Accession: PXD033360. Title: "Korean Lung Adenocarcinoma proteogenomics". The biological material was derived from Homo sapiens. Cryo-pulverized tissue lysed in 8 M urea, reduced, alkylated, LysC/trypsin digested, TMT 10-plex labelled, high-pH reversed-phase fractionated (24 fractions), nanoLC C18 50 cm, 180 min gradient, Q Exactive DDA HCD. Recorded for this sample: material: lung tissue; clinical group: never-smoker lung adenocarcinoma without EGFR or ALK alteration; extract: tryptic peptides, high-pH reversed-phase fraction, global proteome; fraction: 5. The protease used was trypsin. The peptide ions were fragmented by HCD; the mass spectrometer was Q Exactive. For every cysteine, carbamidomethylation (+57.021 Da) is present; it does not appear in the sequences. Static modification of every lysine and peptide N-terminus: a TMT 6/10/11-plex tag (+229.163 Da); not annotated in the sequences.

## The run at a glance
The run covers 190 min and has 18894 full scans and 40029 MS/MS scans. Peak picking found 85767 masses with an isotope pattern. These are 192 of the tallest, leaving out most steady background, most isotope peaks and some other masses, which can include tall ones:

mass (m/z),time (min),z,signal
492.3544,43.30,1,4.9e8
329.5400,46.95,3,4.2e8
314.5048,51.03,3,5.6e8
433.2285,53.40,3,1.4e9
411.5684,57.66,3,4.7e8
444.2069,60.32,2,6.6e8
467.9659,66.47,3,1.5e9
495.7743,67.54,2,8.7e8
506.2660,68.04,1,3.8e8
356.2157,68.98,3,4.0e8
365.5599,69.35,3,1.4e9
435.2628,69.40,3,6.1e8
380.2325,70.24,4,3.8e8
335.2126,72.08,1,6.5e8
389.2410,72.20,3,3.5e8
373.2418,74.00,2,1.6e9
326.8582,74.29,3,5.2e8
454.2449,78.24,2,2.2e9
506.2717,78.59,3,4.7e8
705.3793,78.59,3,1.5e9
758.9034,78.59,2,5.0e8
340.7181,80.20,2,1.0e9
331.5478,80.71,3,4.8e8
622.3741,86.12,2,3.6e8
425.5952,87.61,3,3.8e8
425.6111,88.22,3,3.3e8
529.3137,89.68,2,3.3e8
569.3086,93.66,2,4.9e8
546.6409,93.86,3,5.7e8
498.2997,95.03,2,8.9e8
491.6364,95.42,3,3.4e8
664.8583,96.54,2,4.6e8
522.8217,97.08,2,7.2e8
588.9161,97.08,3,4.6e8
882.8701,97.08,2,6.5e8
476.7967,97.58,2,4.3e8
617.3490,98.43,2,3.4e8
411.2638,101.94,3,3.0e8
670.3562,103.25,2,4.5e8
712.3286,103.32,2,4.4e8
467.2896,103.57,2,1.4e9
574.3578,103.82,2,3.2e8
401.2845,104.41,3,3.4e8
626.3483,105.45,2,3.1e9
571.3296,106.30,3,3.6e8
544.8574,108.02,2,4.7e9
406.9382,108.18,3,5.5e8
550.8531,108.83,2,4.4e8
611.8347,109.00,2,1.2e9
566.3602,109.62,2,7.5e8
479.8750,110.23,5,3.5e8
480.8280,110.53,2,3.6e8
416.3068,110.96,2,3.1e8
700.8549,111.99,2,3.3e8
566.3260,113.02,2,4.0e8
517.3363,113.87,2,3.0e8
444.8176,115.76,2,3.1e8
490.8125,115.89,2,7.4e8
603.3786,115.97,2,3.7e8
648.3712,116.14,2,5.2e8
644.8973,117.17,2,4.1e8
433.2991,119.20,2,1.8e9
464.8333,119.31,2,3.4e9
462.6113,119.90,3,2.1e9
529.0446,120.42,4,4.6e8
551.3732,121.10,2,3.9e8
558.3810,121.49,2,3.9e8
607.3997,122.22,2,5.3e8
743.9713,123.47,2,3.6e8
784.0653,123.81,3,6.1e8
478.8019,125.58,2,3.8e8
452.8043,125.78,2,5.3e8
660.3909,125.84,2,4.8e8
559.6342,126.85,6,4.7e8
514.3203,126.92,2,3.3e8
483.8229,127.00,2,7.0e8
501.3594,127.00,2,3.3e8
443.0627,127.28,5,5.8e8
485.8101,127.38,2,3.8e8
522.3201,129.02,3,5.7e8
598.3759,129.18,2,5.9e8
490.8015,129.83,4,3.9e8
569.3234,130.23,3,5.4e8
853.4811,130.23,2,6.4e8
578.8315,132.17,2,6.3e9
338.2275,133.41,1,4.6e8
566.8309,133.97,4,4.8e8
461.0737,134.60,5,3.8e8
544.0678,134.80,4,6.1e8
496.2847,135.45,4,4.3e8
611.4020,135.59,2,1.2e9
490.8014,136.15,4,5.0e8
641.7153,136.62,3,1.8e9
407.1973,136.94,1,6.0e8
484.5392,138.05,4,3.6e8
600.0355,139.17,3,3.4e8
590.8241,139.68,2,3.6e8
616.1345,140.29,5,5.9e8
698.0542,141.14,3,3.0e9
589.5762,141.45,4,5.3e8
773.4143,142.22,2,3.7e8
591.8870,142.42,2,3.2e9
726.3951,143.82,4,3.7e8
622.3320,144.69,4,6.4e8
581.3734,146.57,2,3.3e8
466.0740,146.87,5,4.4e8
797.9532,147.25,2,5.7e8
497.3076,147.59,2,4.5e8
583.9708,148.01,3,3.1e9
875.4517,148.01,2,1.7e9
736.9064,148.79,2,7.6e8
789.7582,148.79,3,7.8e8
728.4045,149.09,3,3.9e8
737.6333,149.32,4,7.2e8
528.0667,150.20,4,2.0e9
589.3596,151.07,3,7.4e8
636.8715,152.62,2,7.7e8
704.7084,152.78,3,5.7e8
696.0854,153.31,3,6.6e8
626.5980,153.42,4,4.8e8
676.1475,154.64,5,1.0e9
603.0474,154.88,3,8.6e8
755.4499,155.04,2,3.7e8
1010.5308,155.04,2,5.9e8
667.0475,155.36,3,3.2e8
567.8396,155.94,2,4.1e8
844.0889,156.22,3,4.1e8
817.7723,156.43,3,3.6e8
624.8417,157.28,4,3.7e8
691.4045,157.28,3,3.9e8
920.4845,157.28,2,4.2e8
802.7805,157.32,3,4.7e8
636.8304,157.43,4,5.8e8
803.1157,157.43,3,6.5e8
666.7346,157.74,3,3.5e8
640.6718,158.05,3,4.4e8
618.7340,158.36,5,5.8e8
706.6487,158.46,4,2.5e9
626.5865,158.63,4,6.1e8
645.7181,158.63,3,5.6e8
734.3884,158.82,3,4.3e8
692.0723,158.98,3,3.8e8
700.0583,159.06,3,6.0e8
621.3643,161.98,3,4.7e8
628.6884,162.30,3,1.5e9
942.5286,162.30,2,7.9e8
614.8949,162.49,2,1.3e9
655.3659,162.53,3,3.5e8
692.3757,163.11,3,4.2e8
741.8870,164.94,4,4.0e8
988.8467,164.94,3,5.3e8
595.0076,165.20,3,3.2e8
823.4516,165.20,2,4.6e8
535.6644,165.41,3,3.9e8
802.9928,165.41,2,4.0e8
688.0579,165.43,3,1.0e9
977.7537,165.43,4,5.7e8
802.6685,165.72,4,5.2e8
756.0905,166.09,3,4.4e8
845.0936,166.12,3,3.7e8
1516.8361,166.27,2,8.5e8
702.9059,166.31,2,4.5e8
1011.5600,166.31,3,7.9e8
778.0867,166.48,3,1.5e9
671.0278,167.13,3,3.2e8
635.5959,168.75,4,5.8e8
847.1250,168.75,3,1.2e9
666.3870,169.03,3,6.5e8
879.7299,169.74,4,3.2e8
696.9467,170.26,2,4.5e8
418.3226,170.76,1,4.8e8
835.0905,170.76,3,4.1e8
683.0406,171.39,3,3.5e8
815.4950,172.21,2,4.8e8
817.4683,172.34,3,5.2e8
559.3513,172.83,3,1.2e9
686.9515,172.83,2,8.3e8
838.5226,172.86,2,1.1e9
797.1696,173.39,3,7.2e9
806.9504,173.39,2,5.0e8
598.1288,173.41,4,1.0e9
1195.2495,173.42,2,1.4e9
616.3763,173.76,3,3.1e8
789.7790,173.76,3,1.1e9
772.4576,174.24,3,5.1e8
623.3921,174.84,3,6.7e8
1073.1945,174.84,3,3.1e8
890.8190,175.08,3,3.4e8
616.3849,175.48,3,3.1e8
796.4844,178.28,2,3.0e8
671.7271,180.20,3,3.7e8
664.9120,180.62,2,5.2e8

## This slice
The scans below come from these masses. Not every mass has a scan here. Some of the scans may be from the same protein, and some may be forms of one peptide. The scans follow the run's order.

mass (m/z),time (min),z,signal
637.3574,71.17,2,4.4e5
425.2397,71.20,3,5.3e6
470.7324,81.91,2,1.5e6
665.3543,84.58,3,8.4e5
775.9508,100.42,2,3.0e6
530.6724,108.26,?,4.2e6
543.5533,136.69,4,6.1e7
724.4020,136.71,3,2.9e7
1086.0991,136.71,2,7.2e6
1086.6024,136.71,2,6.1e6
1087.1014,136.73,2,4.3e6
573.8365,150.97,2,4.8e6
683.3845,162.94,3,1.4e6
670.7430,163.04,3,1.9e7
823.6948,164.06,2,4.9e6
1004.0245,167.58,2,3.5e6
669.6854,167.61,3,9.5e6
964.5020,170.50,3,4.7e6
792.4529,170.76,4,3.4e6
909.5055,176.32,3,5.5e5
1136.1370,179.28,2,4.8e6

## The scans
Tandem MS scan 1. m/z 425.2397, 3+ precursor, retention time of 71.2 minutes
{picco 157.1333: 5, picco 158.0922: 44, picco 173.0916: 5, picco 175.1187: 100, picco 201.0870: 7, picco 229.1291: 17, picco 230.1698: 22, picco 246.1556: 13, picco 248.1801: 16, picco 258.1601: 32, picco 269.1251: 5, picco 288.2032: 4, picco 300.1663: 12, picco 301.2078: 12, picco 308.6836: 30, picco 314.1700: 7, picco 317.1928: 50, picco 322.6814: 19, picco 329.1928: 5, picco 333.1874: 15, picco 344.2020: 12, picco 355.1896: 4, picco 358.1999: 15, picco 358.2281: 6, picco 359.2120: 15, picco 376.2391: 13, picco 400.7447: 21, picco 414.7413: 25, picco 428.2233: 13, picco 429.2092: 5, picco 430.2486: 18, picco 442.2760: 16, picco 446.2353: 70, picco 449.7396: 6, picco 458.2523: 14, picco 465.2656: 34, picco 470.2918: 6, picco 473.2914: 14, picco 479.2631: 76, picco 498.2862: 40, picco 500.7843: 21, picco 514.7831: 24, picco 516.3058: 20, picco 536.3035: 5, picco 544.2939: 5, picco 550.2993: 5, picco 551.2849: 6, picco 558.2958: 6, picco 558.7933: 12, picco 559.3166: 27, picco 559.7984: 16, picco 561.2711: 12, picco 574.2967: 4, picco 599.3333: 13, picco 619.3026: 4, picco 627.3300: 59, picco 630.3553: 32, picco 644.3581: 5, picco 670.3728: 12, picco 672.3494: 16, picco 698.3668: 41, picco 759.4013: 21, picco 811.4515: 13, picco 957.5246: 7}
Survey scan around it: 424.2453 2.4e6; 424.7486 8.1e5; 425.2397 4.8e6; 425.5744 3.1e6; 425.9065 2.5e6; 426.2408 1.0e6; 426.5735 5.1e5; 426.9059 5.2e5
Peak identities: 158.0922 -> y1-NH3; 173.0916 -> int(EA-CO); 175.1187 -> y1; 201.0870 -> int(EA); 229.1291 -> y2-NH3; 230.1698 -> whole tag; 246.1556 -> y2; 258.1601 -> b2^2; 300.1663 -> y3-NH3; 314.1700 -> b3-NH3^2; 317.1928 -> y3; 322.6814 -> b3^2; 358.1999 -> b4^2; 359.2120 -> b1; 414.7413 -> b5^2; 428.2233 -> y4-H2O; 429.2092 -> y4-NH3; 446.2353 -> y4; 449.7396 -> y8-NH3^2; 458.2523 -> y8^2; 479.2631 -> b6^2; 498.2862 -> b2-NH3; 514.7831 -> b7^2; 550.2993 -> b8^2; 559.3166 -> y5; 627.3300 -> b3-NH3; 630.3553 -> y6; 644.3581 -> b3; 698.3668 -> b4-NH3; 759.4013 -> y7; 811.4515 -> b5-NH3; 957.5246 -> b6
Assignment: EREALEAAR
Confidence: 0.99
Could also be: none

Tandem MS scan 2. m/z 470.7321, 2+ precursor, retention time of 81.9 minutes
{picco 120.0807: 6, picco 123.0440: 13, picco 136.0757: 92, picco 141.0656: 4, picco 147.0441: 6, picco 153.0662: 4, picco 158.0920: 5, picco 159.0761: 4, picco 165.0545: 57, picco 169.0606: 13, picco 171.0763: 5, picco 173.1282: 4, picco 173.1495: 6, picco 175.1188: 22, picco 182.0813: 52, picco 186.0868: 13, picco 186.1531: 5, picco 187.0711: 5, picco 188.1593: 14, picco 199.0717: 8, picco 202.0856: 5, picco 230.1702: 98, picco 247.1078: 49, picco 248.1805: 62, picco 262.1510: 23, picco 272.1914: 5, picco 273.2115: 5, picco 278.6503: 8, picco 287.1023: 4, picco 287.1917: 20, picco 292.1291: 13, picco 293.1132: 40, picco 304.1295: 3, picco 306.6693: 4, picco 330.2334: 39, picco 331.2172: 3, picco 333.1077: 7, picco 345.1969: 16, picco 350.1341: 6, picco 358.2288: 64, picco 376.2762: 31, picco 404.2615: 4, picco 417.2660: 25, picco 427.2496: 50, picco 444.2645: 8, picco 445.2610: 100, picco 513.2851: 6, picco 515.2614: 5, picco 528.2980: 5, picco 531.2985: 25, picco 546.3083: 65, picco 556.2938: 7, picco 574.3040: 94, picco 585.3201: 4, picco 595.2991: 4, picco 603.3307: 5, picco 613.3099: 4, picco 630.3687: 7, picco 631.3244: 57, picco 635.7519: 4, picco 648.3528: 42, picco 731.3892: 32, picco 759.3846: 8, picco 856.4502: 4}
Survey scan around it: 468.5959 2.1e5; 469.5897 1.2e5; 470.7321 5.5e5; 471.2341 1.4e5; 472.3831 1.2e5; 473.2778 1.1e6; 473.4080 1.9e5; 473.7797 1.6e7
Peak identities: 136.0757 -> imm Y; 141.0656 -> int(AS-H2O); 158.0920 -> int(GQ-CO); 159.0761 -> int(AS); 169.0606 -> int(EG-H2O); 182.0813 -> y1; 186.0868 -> int(GQ); 187.0711 -> int(EG); 230.1702 -> whole tag; 287.1917 -> b1; 292.1291 -> y2-H2O; 293.1132 -> y2-NH3; 330.2334 -> a2; 350.1341 -> y3-NH3; 358.2288 -> b2; 417.2660 -> a3; 427.2496 -> b3-H2O; 445.2610 -> b3; 546.3083 -> a4; 556.2938 -> b4-H2O; 574.3040 -> b4; 603.3307 -> a5; 613.3099 -> b5-H2O; 631.3244 -> b5; 731.3892 -> a6; 759.3846 -> b6
Assignment: GASEGQY
Confidence: 0.85
Could also be: other (0.15)

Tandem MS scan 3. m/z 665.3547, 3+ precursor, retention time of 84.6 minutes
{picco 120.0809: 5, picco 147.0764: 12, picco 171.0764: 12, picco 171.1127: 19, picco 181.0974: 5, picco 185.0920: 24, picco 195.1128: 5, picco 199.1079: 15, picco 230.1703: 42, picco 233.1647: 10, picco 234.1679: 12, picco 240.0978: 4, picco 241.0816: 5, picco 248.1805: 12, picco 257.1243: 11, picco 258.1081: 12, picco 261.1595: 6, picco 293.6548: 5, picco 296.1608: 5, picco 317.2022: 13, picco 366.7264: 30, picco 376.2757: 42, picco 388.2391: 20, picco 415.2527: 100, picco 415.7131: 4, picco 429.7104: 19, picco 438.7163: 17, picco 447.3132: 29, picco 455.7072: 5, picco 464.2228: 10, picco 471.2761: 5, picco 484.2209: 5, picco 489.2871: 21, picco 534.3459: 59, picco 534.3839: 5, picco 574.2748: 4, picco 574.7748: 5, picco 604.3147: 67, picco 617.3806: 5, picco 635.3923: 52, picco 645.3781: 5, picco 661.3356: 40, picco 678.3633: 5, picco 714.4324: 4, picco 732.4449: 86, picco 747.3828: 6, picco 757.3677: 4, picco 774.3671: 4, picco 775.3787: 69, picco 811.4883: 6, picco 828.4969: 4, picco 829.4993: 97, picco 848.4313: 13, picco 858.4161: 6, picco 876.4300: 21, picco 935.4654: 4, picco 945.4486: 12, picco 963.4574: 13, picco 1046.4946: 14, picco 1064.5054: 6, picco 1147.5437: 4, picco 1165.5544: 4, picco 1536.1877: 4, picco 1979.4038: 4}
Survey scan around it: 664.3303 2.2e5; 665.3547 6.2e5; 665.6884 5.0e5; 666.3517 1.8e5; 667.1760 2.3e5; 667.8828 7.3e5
Peak identities: 171.1127 -> int(TP-CO); 181.0974 -> int(TP-H2O); 195.1128 -> int(PP); 199.1079 -> int(TP); 230.1703 -> whole tag; 296.1608 -> int(TPP); 317.2022 -> b1; 366.7264 -> y5^2; 376.2757 -> y1; 388.2391 -> b2; 415.2527 -> y6^2; 447.3132 -> y2; 471.2761 -> b3-H2O; 489.2871 -> b3; 534.3459 -> y3; 604.3147 -> b4; 617.3806 -> y4-H2O; 635.3923 -> y4; 661.3356 -> b5; 714.4324 -> y5-H2O; 732.4449 -> y5; 747.3828 -> a6; 757.3677 -> b6-H2O; 775.3787 -> b6; 811.4883 -> y6-H2O; 829.4993 -> y6; 848.4313 -> a7; 858.4161 -> b7-H2O; 876.4300 -> b7; 935.4654 -> a8; 945.4486 -> b8-H2O; 963.4574 -> b8; 1046.4946 -> b9-H2O; 1064.5054 -> b9; 1147.5437 -> b10-H2O; 1165.5544 -> b10
Assignment: SATDGNTSTTPPTSAK
Confidence: 0.99
Could also be: none

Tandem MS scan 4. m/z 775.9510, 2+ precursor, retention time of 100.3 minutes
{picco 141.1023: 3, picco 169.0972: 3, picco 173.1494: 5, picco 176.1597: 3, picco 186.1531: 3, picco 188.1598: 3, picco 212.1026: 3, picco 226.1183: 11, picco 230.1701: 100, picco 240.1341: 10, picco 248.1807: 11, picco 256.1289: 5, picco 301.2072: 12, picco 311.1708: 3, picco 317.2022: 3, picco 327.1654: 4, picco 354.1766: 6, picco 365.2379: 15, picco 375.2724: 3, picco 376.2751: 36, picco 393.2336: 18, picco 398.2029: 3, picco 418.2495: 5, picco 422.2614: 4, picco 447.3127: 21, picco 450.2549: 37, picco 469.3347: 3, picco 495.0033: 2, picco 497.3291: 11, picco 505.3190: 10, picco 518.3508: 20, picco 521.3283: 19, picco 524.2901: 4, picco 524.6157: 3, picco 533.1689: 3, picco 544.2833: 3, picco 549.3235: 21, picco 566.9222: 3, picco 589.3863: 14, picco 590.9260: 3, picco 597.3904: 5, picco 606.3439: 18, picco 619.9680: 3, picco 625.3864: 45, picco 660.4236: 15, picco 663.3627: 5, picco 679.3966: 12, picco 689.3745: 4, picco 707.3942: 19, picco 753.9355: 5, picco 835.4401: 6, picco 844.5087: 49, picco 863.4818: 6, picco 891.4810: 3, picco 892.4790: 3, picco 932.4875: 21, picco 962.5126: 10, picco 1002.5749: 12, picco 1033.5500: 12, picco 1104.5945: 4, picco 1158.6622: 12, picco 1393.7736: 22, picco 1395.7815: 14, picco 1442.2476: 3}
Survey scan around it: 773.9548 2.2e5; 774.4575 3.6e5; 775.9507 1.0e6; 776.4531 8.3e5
Peak identities: 230.1701 -> whole tag; 256.1289 -> int(P(ox)AA); 327.1654 -> int(P(ox)AAA); 365.2379 -> a1; 376.2751 -> y1; 393.2336 -> b1; 398.2029 -> int(P(ox)AAAA); 422.2614 -> a2; 447.3127 -> y2; 450.2549 -> b2; 518.3508 -> y3; 521.3283 -> a3; 549.3235 -> b3; 589.3863 -> y4; 606.3439 -> b4; 660.4236 -> y5; 679.3966 -> a5; 707.3942 -> b5; 844.5087 -> y7; 863.4818 -> a7; 891.4810 -> b7; 892.4790 -> b7 iso1; 962.5126 -> b8; 1002.5749 -> y9; 1033.5500 -> b9; 1104.5945 -> b10; 1158.6622 -> y11
Assignment: YGVGTP(ox)AAAAAK
Confidence: 0.75
Could also be: other (0.25)

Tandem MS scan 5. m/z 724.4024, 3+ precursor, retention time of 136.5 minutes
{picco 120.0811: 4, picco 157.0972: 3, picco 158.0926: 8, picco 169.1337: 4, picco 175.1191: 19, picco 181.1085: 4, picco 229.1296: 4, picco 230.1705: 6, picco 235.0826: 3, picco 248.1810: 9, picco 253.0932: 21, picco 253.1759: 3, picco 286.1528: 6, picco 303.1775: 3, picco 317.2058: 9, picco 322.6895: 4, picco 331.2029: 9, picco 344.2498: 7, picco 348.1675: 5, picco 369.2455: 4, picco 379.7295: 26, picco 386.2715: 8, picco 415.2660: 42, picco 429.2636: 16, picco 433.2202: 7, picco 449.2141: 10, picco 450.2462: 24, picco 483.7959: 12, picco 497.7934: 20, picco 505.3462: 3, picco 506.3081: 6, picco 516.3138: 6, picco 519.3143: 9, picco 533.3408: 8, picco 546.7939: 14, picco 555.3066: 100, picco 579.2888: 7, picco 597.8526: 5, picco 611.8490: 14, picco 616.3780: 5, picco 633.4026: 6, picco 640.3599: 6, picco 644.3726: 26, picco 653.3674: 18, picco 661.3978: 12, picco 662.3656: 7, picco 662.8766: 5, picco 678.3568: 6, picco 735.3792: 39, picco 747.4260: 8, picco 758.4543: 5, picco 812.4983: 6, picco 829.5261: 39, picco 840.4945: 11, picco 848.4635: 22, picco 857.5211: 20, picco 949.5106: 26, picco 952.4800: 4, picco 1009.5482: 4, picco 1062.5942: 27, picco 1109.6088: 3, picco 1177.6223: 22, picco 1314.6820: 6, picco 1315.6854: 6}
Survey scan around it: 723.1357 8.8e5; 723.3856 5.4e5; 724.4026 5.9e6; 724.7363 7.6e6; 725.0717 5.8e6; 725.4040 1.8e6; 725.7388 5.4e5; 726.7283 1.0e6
Peak identities: 120.0811 -> imm F; 157.0972 -> int(GV); 158.0926 -> y1-NH3; 175.1191 -> y1; 229.1296 -> y2-NH3; 230.1705 -> whole tag; 253.0932 -> int(HD); 286.1528 -> y3-NH3; 303.1775 -> y3; 322.6895 -> b3-NH3^2; 331.2029 -> b3^2; 379.7295 -> b4^2; 386.2715 -> b1; 429.2636 -> b5^2; 433.2202 -> y4-NH3; 449.2141 -> int(PVHD); 450.2462 -> y4; 497.7934 -> b6^2; 505.3462 -> a2; 516.3138 -> b2-NH3; 533.3408 -> b2; 546.7939 -> b7-NH3^2; 555.3066 -> b7^2; 579.2888 -> y5; 611.8490 -> b8^2; 633.4026 -> a3; 644.3726 -> b3-NH3; 653.3674 -> b9-H2O^2; 661.3978 -> b3; 678.3568 -> y6; 735.3792 -> y7; 747.4260 -> b11^2; 758.4543 -> b4; 829.5261 -> a5; 840.4945 -> b5-NH3; 848.4635 -> y8; 857.5211 -> b5; 949.5106 -> y9; 1062.5942 -> y10; 1109.6088 -> b7; 1177.6223 -> y11; 1314.6820 -> y12; 1315.6854 -> y12 iso1
Assignment: RFQPVHDLTIGVEFGAR
Confidence: 0.99
Could also be: none

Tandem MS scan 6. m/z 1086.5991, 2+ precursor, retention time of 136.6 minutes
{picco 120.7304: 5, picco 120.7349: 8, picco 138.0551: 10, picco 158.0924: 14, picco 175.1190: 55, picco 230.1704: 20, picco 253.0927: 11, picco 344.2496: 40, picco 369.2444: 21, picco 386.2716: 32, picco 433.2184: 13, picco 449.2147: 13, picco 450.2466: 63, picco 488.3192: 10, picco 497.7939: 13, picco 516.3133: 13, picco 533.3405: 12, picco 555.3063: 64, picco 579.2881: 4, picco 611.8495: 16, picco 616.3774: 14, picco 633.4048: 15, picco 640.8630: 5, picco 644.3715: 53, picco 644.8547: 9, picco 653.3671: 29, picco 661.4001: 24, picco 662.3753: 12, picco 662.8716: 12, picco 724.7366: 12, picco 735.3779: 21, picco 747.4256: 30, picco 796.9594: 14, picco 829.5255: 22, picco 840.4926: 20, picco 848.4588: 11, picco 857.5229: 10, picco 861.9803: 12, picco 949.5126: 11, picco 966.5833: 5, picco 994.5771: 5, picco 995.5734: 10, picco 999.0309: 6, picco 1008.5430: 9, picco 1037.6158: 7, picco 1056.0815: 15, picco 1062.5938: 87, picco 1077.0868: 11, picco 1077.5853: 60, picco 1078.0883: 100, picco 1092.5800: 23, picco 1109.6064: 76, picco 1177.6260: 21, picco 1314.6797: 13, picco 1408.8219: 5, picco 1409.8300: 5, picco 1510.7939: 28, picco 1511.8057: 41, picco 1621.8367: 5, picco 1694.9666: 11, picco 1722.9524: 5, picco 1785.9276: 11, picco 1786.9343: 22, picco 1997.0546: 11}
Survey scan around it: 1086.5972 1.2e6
Peak identities: 158.0924 -> y1-NH3; 175.1190 -> y1; 230.1704 -> whole tag; 253.0927 -> int(HD); 386.2716 -> b1; 433.2184 -> y4-NH3; 449.2147 -> int(PVHD); 450.2466 -> y4; 516.3133 -> b2-NH3; 533.3405 -> b2; 579.2881 -> y5; 611.8495 -> b8^2; 633.4048 -> a3; 644.3715 -> b3-NH3; 653.3671 -> b9-H2O^2; 661.4001 -> b3; 662.3753 -> b9^2; 662.8716 -> b9^2 iso1; 735.3779 -> y7; 747.4256 -> b11^2; 796.9594 -> b12^2; 829.5255 -> a5; 840.4926 -> b5-NH3; 848.4588 -> y8; 857.5229 -> b5; 949.5126 -> y9; 966.5833 -> a6; 994.5771 -> b6; 995.5734 -> b6 iso1; 1062.5938 -> y10; 1077.0868 -> precursor-H2O^2; 1077.5853 -> precursor-NH3^2; 1078.0883 -> precursor-NH3^2 iso1; 1092.5800 -> b7-NH3; 1109.6064 -> b7; 1177.6260 -> y11; 1314.6797 -> y12; 1510.7939 -> y14; 1511.8057 -> y14 iso1; 1621.8367 -> y15-NH3; 1785.9276 -> y16; 1786.9343 -> y16 iso1
Assignment: RFQPVHDLTIGVEFGAR as its M+1 isotope
Confidence: 0.99
Could also be: none

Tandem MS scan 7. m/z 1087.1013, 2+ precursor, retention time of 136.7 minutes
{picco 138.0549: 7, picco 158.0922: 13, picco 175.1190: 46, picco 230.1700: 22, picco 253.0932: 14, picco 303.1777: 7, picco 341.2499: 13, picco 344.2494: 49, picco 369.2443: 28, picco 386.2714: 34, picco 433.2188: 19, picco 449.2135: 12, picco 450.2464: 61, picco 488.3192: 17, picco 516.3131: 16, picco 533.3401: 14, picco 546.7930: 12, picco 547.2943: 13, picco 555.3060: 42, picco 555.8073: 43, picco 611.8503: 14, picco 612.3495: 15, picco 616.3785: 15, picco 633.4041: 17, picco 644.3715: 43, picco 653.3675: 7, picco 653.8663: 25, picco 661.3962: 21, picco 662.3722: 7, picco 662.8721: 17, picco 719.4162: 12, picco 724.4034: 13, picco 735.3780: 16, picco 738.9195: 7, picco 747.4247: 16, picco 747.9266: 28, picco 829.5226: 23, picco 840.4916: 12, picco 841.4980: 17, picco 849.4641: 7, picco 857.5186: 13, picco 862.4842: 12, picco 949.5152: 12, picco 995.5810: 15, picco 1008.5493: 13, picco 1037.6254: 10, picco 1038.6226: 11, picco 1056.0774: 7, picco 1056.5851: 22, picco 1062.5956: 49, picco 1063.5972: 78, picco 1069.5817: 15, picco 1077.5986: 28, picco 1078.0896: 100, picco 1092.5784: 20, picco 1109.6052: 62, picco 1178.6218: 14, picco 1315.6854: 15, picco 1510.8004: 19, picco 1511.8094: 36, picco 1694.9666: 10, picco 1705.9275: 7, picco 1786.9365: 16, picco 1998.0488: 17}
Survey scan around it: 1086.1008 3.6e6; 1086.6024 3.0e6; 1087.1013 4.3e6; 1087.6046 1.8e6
Peak identities: 158.0922 -> y1-NH3; 175.1190 -> y1; 230.1700 -> whole tag; 253.0932 -> int(HD); 303.1777 -> y3; 386.2714 -> b1; 433.2188 -> y4-NH3; 449.2135 -> int(PVHD); 450.2464 -> y4; 516.3131 -> b2-NH3; 533.3401 -> b2; 611.8503 -> b8^2; 612.3495 -> b8^2 iso1; 633.4041 -> a3; 644.3715 -> b3-NH3; 653.3675 -> b9-H2O^2; 653.8663 -> b9-H2O^2 iso1; 661.3962 -> b3; 662.3722 -> b9^2; 662.8721 -> b9^2 iso1; 735.3780 -> y7; 747.4247 -> b11^2; 747.9266 -> b11^2 iso1; 829.5226 -> a5; 840.4916 -> b5-NH3; 841.4980 -> b5-NH3 iso1; 857.5186 -> b5; 949.5152 -> y9; 1062.5956 -> y10; 1063.5972 -> y10 iso1; 1092.5784 -> b7-NH3; 1109.6052 -> b7; 1510.8004 -> y14; 1511.8094 -> y14 iso1
Assignment: RFQPVHDLTIGVEFGAR as its M+2 isotope
Confidence: 0.99
Could also be: none

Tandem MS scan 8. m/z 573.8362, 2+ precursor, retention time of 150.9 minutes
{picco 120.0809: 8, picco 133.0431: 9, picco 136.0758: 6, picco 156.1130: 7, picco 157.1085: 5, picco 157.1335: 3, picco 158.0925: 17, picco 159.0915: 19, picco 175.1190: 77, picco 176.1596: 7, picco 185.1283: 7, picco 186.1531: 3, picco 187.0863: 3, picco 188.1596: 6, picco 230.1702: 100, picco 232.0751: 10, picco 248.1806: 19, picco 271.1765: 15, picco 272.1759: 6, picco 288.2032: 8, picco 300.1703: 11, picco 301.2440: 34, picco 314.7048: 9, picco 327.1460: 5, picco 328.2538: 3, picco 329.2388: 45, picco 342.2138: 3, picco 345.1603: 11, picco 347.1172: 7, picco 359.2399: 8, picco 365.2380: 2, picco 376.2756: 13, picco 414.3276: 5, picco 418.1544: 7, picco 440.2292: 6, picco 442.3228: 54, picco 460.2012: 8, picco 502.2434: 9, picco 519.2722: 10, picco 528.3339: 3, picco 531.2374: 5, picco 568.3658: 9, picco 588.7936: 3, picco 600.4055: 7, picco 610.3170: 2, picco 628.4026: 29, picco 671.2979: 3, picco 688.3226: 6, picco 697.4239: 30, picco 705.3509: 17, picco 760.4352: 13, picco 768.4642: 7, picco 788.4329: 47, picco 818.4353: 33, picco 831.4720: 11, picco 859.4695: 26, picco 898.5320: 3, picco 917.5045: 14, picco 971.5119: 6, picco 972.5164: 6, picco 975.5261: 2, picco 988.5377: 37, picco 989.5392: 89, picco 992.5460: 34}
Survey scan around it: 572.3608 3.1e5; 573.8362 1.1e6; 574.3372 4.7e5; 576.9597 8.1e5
Peak identities: 133.0431 -> imm C(cam); 157.1085 -> y1-H2O; 157.1335 -> int(AL-CO); 158.0925 -> y1-NH3; 159.0915 -> imm W; 175.1190 -> y1; 185.1283 -> int(AL); 230.1702 -> whole tag; 232.0751 -> int(CA); 271.1765 -> y2-NH3; 272.1759 -> int(LW-CO); 288.2032 -> y2; 300.1703 -> int(LW); 301.2440 -> a1; 329.2388 -> b1; 342.2138 -> y3-NH3; 345.1603 -> int(CAL); 347.1172 -> int(WC); 359.2399 -> y3; 414.3276 -> a2; 418.1544 -> int(WCA); 442.3228 -> b2; 460.2012 -> int(LWC); 502.2434 -> y4-NH3; 519.2722 -> y4; 531.2374 -> int(LWCA); 600.4055 -> a3; 628.4026 -> b3; 688.3226 -> y5-NH3; 705.3509 -> y5; 760.4352 -> a4; 788.4329 -> b4; 818.4353 -> y6; 831.4720 -> a5; 859.4695 -> b5
Assignment: VLWCALR
Confidence: 0.99
Could also be: none

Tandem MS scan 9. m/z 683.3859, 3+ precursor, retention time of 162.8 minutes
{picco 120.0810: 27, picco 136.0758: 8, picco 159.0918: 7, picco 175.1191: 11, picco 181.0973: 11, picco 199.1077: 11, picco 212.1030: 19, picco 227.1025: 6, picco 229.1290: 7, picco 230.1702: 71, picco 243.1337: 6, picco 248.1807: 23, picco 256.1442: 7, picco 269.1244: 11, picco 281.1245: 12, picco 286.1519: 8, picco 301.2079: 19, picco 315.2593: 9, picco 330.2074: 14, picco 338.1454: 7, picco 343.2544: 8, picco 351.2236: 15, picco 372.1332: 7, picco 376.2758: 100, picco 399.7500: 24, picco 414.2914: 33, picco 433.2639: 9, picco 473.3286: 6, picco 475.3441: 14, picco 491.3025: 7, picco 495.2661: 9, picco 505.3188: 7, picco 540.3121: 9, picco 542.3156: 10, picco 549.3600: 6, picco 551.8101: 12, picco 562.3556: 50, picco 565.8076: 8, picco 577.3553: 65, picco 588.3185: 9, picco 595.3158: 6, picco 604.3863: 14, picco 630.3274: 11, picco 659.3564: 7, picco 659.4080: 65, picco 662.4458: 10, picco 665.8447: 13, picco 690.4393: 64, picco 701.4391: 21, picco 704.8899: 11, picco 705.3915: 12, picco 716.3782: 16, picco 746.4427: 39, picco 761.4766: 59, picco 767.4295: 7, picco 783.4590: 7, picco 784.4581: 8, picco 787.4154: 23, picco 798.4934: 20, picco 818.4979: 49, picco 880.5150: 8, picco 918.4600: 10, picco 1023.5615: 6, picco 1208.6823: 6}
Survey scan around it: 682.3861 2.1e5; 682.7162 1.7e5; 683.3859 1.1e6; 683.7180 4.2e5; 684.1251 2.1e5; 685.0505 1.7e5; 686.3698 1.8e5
Peak identities: 136.0758 -> imm Y; 159.0918 -> imm W; 212.1030 -> int(PN); 230.1702 -> whole tag; 269.1244 -> int(GPN); 301.2079 -> b1; 330.2074 -> y3^2; 372.1332 -> int(PNC); 376.2758 -> y1; 414.2914 -> b2; 549.3600 -> a3; 562.3556 -> y2; 577.3553 -> b3; 659.4080 -> y3; 662.4458 -> a4; 690.4393 -> b4; 746.4427 -> y4; 761.4766 -> b5; 818.4979 -> b6
Assignment: ALYLAGPNCLSPWK
Confidence: 0.99
Could also be: none

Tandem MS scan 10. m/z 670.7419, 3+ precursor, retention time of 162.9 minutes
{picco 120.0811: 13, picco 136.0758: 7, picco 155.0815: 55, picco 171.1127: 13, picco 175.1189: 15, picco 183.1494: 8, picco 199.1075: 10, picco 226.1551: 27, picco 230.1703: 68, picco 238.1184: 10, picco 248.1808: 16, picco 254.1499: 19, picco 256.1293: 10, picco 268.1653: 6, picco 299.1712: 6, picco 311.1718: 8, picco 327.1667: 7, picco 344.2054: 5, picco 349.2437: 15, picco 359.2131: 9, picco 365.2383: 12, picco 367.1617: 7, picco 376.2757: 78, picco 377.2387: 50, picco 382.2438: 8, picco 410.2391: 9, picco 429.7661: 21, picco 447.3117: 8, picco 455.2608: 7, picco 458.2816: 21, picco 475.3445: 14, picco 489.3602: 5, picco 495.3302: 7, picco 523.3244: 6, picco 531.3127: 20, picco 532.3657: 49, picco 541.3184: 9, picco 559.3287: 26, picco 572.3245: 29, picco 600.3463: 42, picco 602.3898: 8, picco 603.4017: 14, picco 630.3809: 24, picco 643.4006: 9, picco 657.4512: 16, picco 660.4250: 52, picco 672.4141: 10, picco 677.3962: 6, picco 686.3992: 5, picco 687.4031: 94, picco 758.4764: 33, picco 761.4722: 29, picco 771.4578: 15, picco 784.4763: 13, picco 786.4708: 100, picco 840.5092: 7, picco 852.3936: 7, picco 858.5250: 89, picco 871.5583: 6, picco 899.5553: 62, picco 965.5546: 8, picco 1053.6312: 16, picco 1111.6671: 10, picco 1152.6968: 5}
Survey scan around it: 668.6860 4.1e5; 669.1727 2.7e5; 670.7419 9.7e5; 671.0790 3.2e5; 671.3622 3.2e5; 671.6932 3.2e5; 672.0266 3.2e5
Peak identities: 120.0811 -> imm F; 155.0815 -> int(PG); 171.1127 -> int(PT-CO); 199.1075 -> int(PT); 230.1703 -> whole tag; 238.1184 -> int(PTG-H2O); 254.1499 -> int(PGV); 256.1293 -> int(PTG); 268.1653 -> int(LPG); 311.1718 -> int(PGVG); 327.1667 -> int(PTGA); 349.2437 -> a1; 376.2757 -> y1; 377.2387 -> b1; 410.2391 -> int(PGVGV); 429.7661 -> y7^2; 475.3445 -> y2; 523.3244 -> int(PGVGVL); 531.3127 -> b3; 532.3657 -> y3; 602.3898 -> a4; 603.4017 -> y4; 630.3809 -> b4; 643.4006 -> y5-NH3; 660.4250 -> y5; 687.4031 -> b5; 758.4764 -> a6; 761.4722 -> y6; 786.4708 -> b6; 840.5092 -> y7-H2O; 858.5250 -> y7; 871.5583 -> a7; 899.5553 -> b7; 1053.6312 -> b9; 1111.6671 -> y10; 1152.6968 -> b10
Assignment: FPGVGVLPGVPTGAGVK
Confidence: 0.99
Could also be: none

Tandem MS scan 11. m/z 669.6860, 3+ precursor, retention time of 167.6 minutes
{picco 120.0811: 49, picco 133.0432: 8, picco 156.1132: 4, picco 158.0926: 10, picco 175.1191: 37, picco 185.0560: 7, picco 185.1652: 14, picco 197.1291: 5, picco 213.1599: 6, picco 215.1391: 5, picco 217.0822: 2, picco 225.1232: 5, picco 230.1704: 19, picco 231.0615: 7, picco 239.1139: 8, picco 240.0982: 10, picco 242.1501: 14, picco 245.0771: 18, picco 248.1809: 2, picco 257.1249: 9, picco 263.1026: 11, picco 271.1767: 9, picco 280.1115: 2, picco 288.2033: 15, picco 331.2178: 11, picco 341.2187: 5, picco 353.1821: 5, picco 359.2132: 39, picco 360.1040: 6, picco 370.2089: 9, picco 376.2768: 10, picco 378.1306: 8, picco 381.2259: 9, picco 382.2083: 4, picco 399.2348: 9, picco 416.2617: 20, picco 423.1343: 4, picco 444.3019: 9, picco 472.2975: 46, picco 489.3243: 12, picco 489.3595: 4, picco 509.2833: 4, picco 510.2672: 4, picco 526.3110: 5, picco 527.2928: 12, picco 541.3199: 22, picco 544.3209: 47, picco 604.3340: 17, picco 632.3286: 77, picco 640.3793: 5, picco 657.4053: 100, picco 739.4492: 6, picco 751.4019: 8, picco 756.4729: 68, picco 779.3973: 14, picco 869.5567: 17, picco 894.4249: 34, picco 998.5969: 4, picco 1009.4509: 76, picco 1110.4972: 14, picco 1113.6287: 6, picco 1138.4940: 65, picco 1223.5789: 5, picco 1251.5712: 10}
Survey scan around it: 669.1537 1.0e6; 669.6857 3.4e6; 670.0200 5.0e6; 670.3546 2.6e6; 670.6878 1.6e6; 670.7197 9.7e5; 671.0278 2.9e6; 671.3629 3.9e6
Peak identities: 120.0811 -> imm F; 133.0432 -> imm C(cam); 158.0926 -> y1-NH3; 175.1191 -> y1; 185.1652 -> int(LV-CO); 213.1599 -> int(LV); 217.0822 -> int(DE-CO); 230.1704 -> whole tag; 231.0615 -> int(DD); 242.1501 -> int(LQ); 245.0771 -> int(DE); 257.1249 -> int(QQ); 263.1026 -> int(FD); 271.1767 -> y2-NH3; 288.2033 -> y2; 331.2178 -> a1; 341.2187 -> int(VLQ); 359.2132 -> b1; 360.1040 -> int(DDE); 370.2089 -> int(LQQ); 378.1306 -> int(FDD); 399.2348 -> y3-NH3; 416.2617 -> y3; 423.1343 -> int(CFD); 444.3019 -> a2; 472.2975 -> b2; 526.3110 -> y4-H2O; 527.2928 -> y4-NH3; 544.3209 -> y4; 604.3340 -> a3; 632.3286 -> b3; 640.3793 -> y5-NH3; 657.4053 -> y5; 739.4492 -> y6-NH3; 751.4019 -> a4; 756.4729 -> y6; 779.3973 -> b4; 869.5567 -> y7; 894.4249 -> b5; 998.5969 -> y8; 1009.4509 -> b6; 1110.4972 -> a7; 1113.6287 -> y9; 1138.4940 -> b7; 1223.5789 -> a8; 1251.5712 -> b8
Assignment: ELCFDDELVLQQLR
Confidence: 0.99
Could also be: none

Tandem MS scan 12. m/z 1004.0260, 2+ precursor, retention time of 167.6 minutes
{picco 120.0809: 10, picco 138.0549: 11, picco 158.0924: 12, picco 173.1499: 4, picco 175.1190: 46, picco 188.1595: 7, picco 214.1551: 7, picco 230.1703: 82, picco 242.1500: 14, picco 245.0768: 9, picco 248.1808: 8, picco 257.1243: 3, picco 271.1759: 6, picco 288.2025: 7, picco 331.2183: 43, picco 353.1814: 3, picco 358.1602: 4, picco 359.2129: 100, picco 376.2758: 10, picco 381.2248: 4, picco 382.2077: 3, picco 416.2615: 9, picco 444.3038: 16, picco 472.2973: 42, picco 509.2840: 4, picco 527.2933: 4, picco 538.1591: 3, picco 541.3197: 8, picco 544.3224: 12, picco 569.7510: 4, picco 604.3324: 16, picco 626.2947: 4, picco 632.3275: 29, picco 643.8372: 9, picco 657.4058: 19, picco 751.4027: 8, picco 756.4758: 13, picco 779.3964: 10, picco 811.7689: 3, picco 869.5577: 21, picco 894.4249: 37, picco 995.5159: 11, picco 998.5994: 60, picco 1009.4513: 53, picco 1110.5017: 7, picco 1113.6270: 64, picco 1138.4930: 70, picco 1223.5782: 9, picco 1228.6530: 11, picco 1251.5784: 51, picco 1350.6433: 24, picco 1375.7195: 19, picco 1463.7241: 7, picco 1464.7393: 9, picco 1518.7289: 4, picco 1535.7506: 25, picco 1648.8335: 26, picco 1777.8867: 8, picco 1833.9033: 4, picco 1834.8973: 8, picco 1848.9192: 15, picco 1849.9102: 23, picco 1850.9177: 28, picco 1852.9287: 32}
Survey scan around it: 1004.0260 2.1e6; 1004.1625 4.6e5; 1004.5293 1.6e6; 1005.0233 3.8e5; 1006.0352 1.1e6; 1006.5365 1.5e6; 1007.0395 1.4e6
Same neutral mass as scan 11, in a different charge state and at about the same time. The peaks in common include scan 11's y2, y3, y4, y5, y6, y7, y8 and y9.
Peak identities: 120.0809 -> imm F; 158.0924 -> y1-NH3; 175.1190 -> y1; 214.1551 -> int(LQ-CO); 230.1703 -> whole tag; 242.1500 -> int(LQ); 245.0768 -> int(DE); 257.1243 -> int(QQ); 271.1759 -> y2-NH3; 288.2025 -> y2; 331.2183 -> a1; 358.1602 -> int(DEL); 359.2129 -> b1; 416.2615 -> y3; 444.3038 -> a2; 472.2973 -> b2; 527.2933 -> y4-NH3; 538.1591 -> int(CFDD); 544.3224 -> y4; 604.3324 -> a3; 632.3275 -> b3; 657.4058 -> y5; 751.4027 -> a4; 756.4758 -> y6; 779.3964 -> b4; 869.5577 -> y7; 894.4249 -> b5; 995.5159 -> precursor-NH3^2; 998.5994 -> y8; 1009.4513 -> b6; 1110.5017 -> a7; 1113.6270 -> y9; 1138.4930 -> b7; 1223.5782 -> a8; 1228.6530 -> y10; 1251.5784 -> b8; 1350.6433 -> b9; 1375.7195 -> y11; 1463.7241 -> b10; 1464.7393 -> b10 iso1; 1518.7289 -> y12-NH3; 1535.7506 -> y12; 1648.8335 -> y13
Assignment: ELCFDDELVLQQLR
Confidence: 0.99
Could also be: none

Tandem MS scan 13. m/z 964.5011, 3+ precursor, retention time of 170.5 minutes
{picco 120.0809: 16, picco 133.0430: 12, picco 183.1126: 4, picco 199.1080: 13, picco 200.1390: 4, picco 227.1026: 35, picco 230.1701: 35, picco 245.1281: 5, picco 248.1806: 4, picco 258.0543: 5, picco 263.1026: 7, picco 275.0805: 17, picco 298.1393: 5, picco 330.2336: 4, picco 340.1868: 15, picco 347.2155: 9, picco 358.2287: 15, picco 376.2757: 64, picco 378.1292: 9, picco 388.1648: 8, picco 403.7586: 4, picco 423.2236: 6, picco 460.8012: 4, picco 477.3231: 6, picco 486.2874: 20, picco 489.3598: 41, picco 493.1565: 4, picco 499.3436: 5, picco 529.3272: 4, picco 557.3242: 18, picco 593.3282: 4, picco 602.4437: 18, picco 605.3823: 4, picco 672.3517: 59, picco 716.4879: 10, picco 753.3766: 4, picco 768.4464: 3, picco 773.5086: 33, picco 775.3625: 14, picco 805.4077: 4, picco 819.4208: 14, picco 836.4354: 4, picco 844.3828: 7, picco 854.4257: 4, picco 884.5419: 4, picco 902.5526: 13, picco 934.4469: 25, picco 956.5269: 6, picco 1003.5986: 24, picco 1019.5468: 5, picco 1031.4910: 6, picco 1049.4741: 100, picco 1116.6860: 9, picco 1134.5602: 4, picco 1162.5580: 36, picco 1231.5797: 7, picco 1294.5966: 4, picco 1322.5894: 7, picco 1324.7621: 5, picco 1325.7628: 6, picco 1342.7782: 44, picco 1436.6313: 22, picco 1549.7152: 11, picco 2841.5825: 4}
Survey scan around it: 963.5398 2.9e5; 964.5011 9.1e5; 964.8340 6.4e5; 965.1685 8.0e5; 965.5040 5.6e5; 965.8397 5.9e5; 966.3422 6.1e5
Peak identities: 120.0809 -> imm F; 133.0430 -> imm C(cam); 199.1080 -> int(PE-CO); 227.1026 -> int(PE); 230.1701 -> whole tag; 263.1026 -> int(DF); 275.0805 -> int(CN); 330.2336 -> a1; 340.1868 -> int(LPE); 358.2287 -> b1; 376.2757 -> y1; 378.1292 -> int(DFD); 388.1648 -> int(LCN); 486.2874 -> b2; 489.3598 -> y2; 493.1565 -> int(DFDD); 529.3272 -> a3; 557.3242 -> b3; 602.4437 -> y3; 672.3517 -> b4; 716.4879 -> y4; 773.5086 -> y5; 819.4208 -> b5; 884.5419 -> y6-H2O; 902.5526 -> y6; 934.4469 -> b6; 1003.5986 -> y7; 1049.4741 -> b7; 1116.6860 -> y8; 1134.5602 -> a8; 1162.5580 -> b8; 1294.5966 -> a9; 1322.5894 -> b9; 1324.7621 -> y10-H2O; 1325.7628 -> y10-NH3; 1342.7782 -> y10; 1436.6313 -> b10; 1549.7152 -> b11
Assignment: QQADFDDLCNLPELTEGNLLK
Confidence: 0.99
Could also be: none

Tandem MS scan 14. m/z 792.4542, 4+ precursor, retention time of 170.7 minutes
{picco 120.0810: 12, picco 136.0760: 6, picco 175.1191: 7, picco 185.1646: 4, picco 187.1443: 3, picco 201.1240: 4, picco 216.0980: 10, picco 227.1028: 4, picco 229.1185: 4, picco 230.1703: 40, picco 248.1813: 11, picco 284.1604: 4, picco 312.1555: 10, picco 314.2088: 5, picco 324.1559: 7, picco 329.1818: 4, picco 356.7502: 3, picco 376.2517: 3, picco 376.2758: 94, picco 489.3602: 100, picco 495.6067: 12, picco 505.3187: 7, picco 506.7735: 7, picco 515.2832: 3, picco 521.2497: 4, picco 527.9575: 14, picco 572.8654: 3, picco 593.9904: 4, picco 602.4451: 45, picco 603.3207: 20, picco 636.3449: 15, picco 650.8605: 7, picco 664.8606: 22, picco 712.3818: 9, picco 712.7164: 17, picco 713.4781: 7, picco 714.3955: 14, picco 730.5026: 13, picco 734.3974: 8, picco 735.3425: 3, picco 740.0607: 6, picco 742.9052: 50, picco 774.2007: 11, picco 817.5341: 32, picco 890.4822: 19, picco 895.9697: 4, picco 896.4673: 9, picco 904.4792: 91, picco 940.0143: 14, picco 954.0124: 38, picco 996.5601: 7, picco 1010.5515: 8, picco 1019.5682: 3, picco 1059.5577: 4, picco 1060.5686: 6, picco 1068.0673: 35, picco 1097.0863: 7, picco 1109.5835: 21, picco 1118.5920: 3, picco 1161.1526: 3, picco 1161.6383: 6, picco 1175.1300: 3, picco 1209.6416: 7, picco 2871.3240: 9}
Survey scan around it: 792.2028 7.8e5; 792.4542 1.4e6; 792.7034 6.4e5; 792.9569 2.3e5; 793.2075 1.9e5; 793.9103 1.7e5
Peak identities: 201.1240 -> int(LS); 216.0980 -> int(SQ); 227.1028 -> int(PE); 229.1185 -> int(EV); 230.1703 -> whole tag; 324.1559 -> int(PPE); 329.1818 -> int(LSQ); 376.2758 -> y1; 489.3602 -> y2; 495.6067 -> b12^3; 506.7735 -> b7-NH3^2; 515.2832 -> b7^2; 527.9575 -> b13^3; 602.4451 -> y3; 603.3207 -> b15^3; 636.3449 -> b16^3; 664.8606 -> b10^2; 712.3818 -> b18^3; 712.7164 -> b18^3 iso1; 713.4781 -> y4-NH3; 714.3955 -> b11^2; 730.5026 -> y4; 734.3974 -> b12-NH3^2; 742.9052 -> b12^2; 817.5341 -> y5; 895.9697 -> b15-NH3^2; 896.4673 -> b15-NH3^2 iso1; 904.4792 -> b15^2; 954.0124 -> b16^2; 1010.5515 -> b17^2; 1059.5577 -> b18-NH3^2; 1068.0673 -> b18^2; 1109.5835 -> b19-H2O^2; 1118.5920 -> b19^2; 1175.1300 -> b20^2; 1209.6416 -> b21-H2O^2
Assignment: RATGREEGLEVGPPEVLDTLSQLLK as its M+1 isotope
Confidence: 0.99
Could also be: none

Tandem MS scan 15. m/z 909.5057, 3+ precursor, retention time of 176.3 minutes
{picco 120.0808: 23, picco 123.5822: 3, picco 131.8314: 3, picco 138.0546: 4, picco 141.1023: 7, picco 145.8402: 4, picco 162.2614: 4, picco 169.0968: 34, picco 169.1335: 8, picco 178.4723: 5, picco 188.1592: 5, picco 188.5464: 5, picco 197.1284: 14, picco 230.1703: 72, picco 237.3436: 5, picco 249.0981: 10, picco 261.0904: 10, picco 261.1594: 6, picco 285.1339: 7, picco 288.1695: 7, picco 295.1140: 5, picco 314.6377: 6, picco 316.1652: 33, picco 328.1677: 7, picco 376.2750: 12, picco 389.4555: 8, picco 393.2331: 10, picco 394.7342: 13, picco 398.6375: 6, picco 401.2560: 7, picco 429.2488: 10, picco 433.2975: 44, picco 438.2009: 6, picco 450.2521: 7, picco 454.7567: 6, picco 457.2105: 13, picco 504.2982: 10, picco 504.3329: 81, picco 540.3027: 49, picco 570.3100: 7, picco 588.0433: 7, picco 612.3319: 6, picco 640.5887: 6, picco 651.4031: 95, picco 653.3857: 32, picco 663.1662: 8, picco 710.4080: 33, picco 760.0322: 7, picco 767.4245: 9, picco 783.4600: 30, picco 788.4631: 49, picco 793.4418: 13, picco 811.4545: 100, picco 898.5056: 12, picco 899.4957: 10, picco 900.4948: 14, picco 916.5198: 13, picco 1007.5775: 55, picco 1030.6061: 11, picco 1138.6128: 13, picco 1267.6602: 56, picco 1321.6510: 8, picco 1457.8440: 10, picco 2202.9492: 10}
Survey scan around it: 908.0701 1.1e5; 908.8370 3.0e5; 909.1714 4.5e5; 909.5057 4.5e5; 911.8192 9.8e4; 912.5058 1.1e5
Peak identities: 120.0808 -> imm F; 141.1023 -> int(PA-CO); 169.0968 -> int(PA); 169.1335 -> int(PV-CO); 197.1284 -> int(PV); 230.1703 -> whole tag; 261.0904 -> int(ME); 261.1594 -> int(FL); 285.1339 -> int(HF); 316.1652 -> int(PAF); 328.1677 -> int(PVM); 376.2750 -> y1; 393.2331 -> b1; 394.7342 -> y5^2; 429.2488 -> int(PAFI); 433.2975 -> y2; 450.2521 -> y6-NH3^2; 457.2105 -> int(PVME); 504.3329 -> y3; 540.3027 -> b2; 651.4031 -> y4; 653.3857 -> b3; 710.4080 -> b4; 783.4600 -> a5; 788.4631 -> y5; 793.4418 -> b5-H2O; 811.4545 -> b5; 899.4957 -> y6-NH3; 900.4948 -> y14-NH3^2; 916.5198 -> y6; 1007.5775 -> b7; 1138.6128 -> b8; 1267.6602 -> b9; 1457.8440 -> y11
Assignment: YFLGTPVMEPAFIIQHFAGK as its M+2 isotope
Confidence: 0.99
Could also be: none

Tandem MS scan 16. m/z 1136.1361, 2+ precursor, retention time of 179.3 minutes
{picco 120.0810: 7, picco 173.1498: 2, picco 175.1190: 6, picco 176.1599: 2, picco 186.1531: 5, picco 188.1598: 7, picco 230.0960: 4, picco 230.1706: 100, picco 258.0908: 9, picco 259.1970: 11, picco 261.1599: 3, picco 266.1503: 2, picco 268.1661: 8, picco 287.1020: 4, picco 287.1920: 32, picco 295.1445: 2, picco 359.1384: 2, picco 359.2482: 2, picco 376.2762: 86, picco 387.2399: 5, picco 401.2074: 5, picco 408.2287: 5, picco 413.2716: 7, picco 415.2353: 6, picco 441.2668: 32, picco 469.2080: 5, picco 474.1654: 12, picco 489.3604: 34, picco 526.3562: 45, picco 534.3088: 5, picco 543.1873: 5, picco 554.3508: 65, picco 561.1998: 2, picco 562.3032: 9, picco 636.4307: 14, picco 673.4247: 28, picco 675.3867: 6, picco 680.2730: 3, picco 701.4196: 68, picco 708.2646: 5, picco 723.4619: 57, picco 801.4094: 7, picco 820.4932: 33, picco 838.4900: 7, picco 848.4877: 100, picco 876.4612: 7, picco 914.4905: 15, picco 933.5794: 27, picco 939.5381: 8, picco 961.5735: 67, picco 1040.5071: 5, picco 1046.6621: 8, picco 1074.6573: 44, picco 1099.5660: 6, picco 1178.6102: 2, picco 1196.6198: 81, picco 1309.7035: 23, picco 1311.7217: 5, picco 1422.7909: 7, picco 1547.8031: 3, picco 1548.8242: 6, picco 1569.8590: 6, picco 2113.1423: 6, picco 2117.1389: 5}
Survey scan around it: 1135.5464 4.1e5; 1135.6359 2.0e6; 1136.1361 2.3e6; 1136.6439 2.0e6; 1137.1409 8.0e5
Peak identities: 120.0810 -> imm F; 230.0960 -> int(PC-CO); 230.1706 -> whole tag; 258.0908 -> int(PC); 259.1970 -> a1; 261.1599 -> int(LF); 268.1661 -> int(PGL); 287.1920 -> b1; 295.1445 -> int(FF); 359.1384 -> int(PCT); 359.2482 -> y1-NH3; 376.2762 -> y1; 408.2287 -> int(LFF); 413.2716 -> a3; 415.2353 -> int(PGLF); 441.2668 -> b3; 474.1654 -> int(PCTD); 489.3604 -> y2; 526.3562 -> a4; 554.3508 -> b4; 561.1998 -> int(PCTDS); 562.3032 -> int(PGLFF); 636.4307 -> y3; 673.4247 -> a5; 675.3867 -> int(PGLFFI); 701.4196 -> b5; 708.2646 -> int(PCTDSF); 723.4619 -> y4; 820.4932 -> a6; 838.4900 -> y5; 848.4877 -> b6; 933.5794 -> a7; 939.5381 -> y6; 961.5735 -> b7; 1046.6621 -> a8; 1074.6573 -> b8; 1099.5660 -> y7; 1178.6102 -> y8-H2O; 1196.6198 -> y8; 1309.7035 -> y9; 1422.7909 -> y10; 1547.8031 -> b12; 1569.8590 -> y11
Assignment: GPGLFFILPCTDSFIK as its M+1 isotope
Confidence: 0.99
Could also be: none

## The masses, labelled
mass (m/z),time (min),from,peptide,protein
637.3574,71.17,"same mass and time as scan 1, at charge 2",EREALEAAR,MYO9B
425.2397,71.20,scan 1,EREALEAAR,MYO9B
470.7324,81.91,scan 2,GASEGQY,a variant or close relative of MYO9B
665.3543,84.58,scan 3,SATDGNTSTTPPTSAK,CUL4B
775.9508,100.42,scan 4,YGVGTP(ox)AAAAAK (uncertain),"ELN (or a close relative), if the peptide is right"
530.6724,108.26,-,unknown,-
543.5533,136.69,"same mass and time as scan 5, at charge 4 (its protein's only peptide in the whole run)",RFQPVHDLTIGVEFGAR,RAB2A (or a close relative) (rests on one peptide)
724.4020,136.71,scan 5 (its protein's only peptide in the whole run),RFQPVHDLTIGVEFGAR,RAB2A (or a close relative) (rests on one peptide)
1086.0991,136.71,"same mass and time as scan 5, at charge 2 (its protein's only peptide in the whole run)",RFQPVHDLTIGVEFGAR,RAB2A (or a close relative) (rests on one peptide)
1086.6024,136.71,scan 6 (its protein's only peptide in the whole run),RFQPVHDLTIGVEFGAR as its M+1 isotope,RAB2A (or a close relative) (rests on one peptide)
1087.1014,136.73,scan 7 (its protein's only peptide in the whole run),RFQPVHDLTIGVEFGAR as its M+2 isotope,RAB2A (or a close relative) (rests on one peptide)
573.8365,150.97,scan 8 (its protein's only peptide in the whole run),VLWCALR,ALG11 (rests on one peptide)
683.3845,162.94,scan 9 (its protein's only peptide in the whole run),ALYLAGPNCLSPWK,NBEAL1 (rests on one peptide)
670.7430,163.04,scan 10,FPGVGVLPGVPTGAGVK,ELN (or a close relative)
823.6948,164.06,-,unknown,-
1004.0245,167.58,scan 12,ELCFDDELVLQQLR,MYO9B
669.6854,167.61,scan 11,ELCFDDELVLQQLR,MYO9B
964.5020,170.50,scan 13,QQADFDDLCNLPELTEGNLLK,MYO9B
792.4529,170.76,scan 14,RATGREEGLEVGPPEVLDTLSQLLK as its M+1 isotope,MYO9B
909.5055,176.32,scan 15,YFLGTPVMEPAFIIQHFAGK as its M+2 isotope,MYO9B
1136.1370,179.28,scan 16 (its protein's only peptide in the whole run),GPGLFFILPCTDSFIK as its M+1 isotope,STOM (rests on one peptide)

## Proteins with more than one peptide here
- Scans 1, 2, 11, 12, 13, 14 and 15: 6 peptides of Unconventional myosin-IXb (MYO9B, Q13459) or of its close relatives.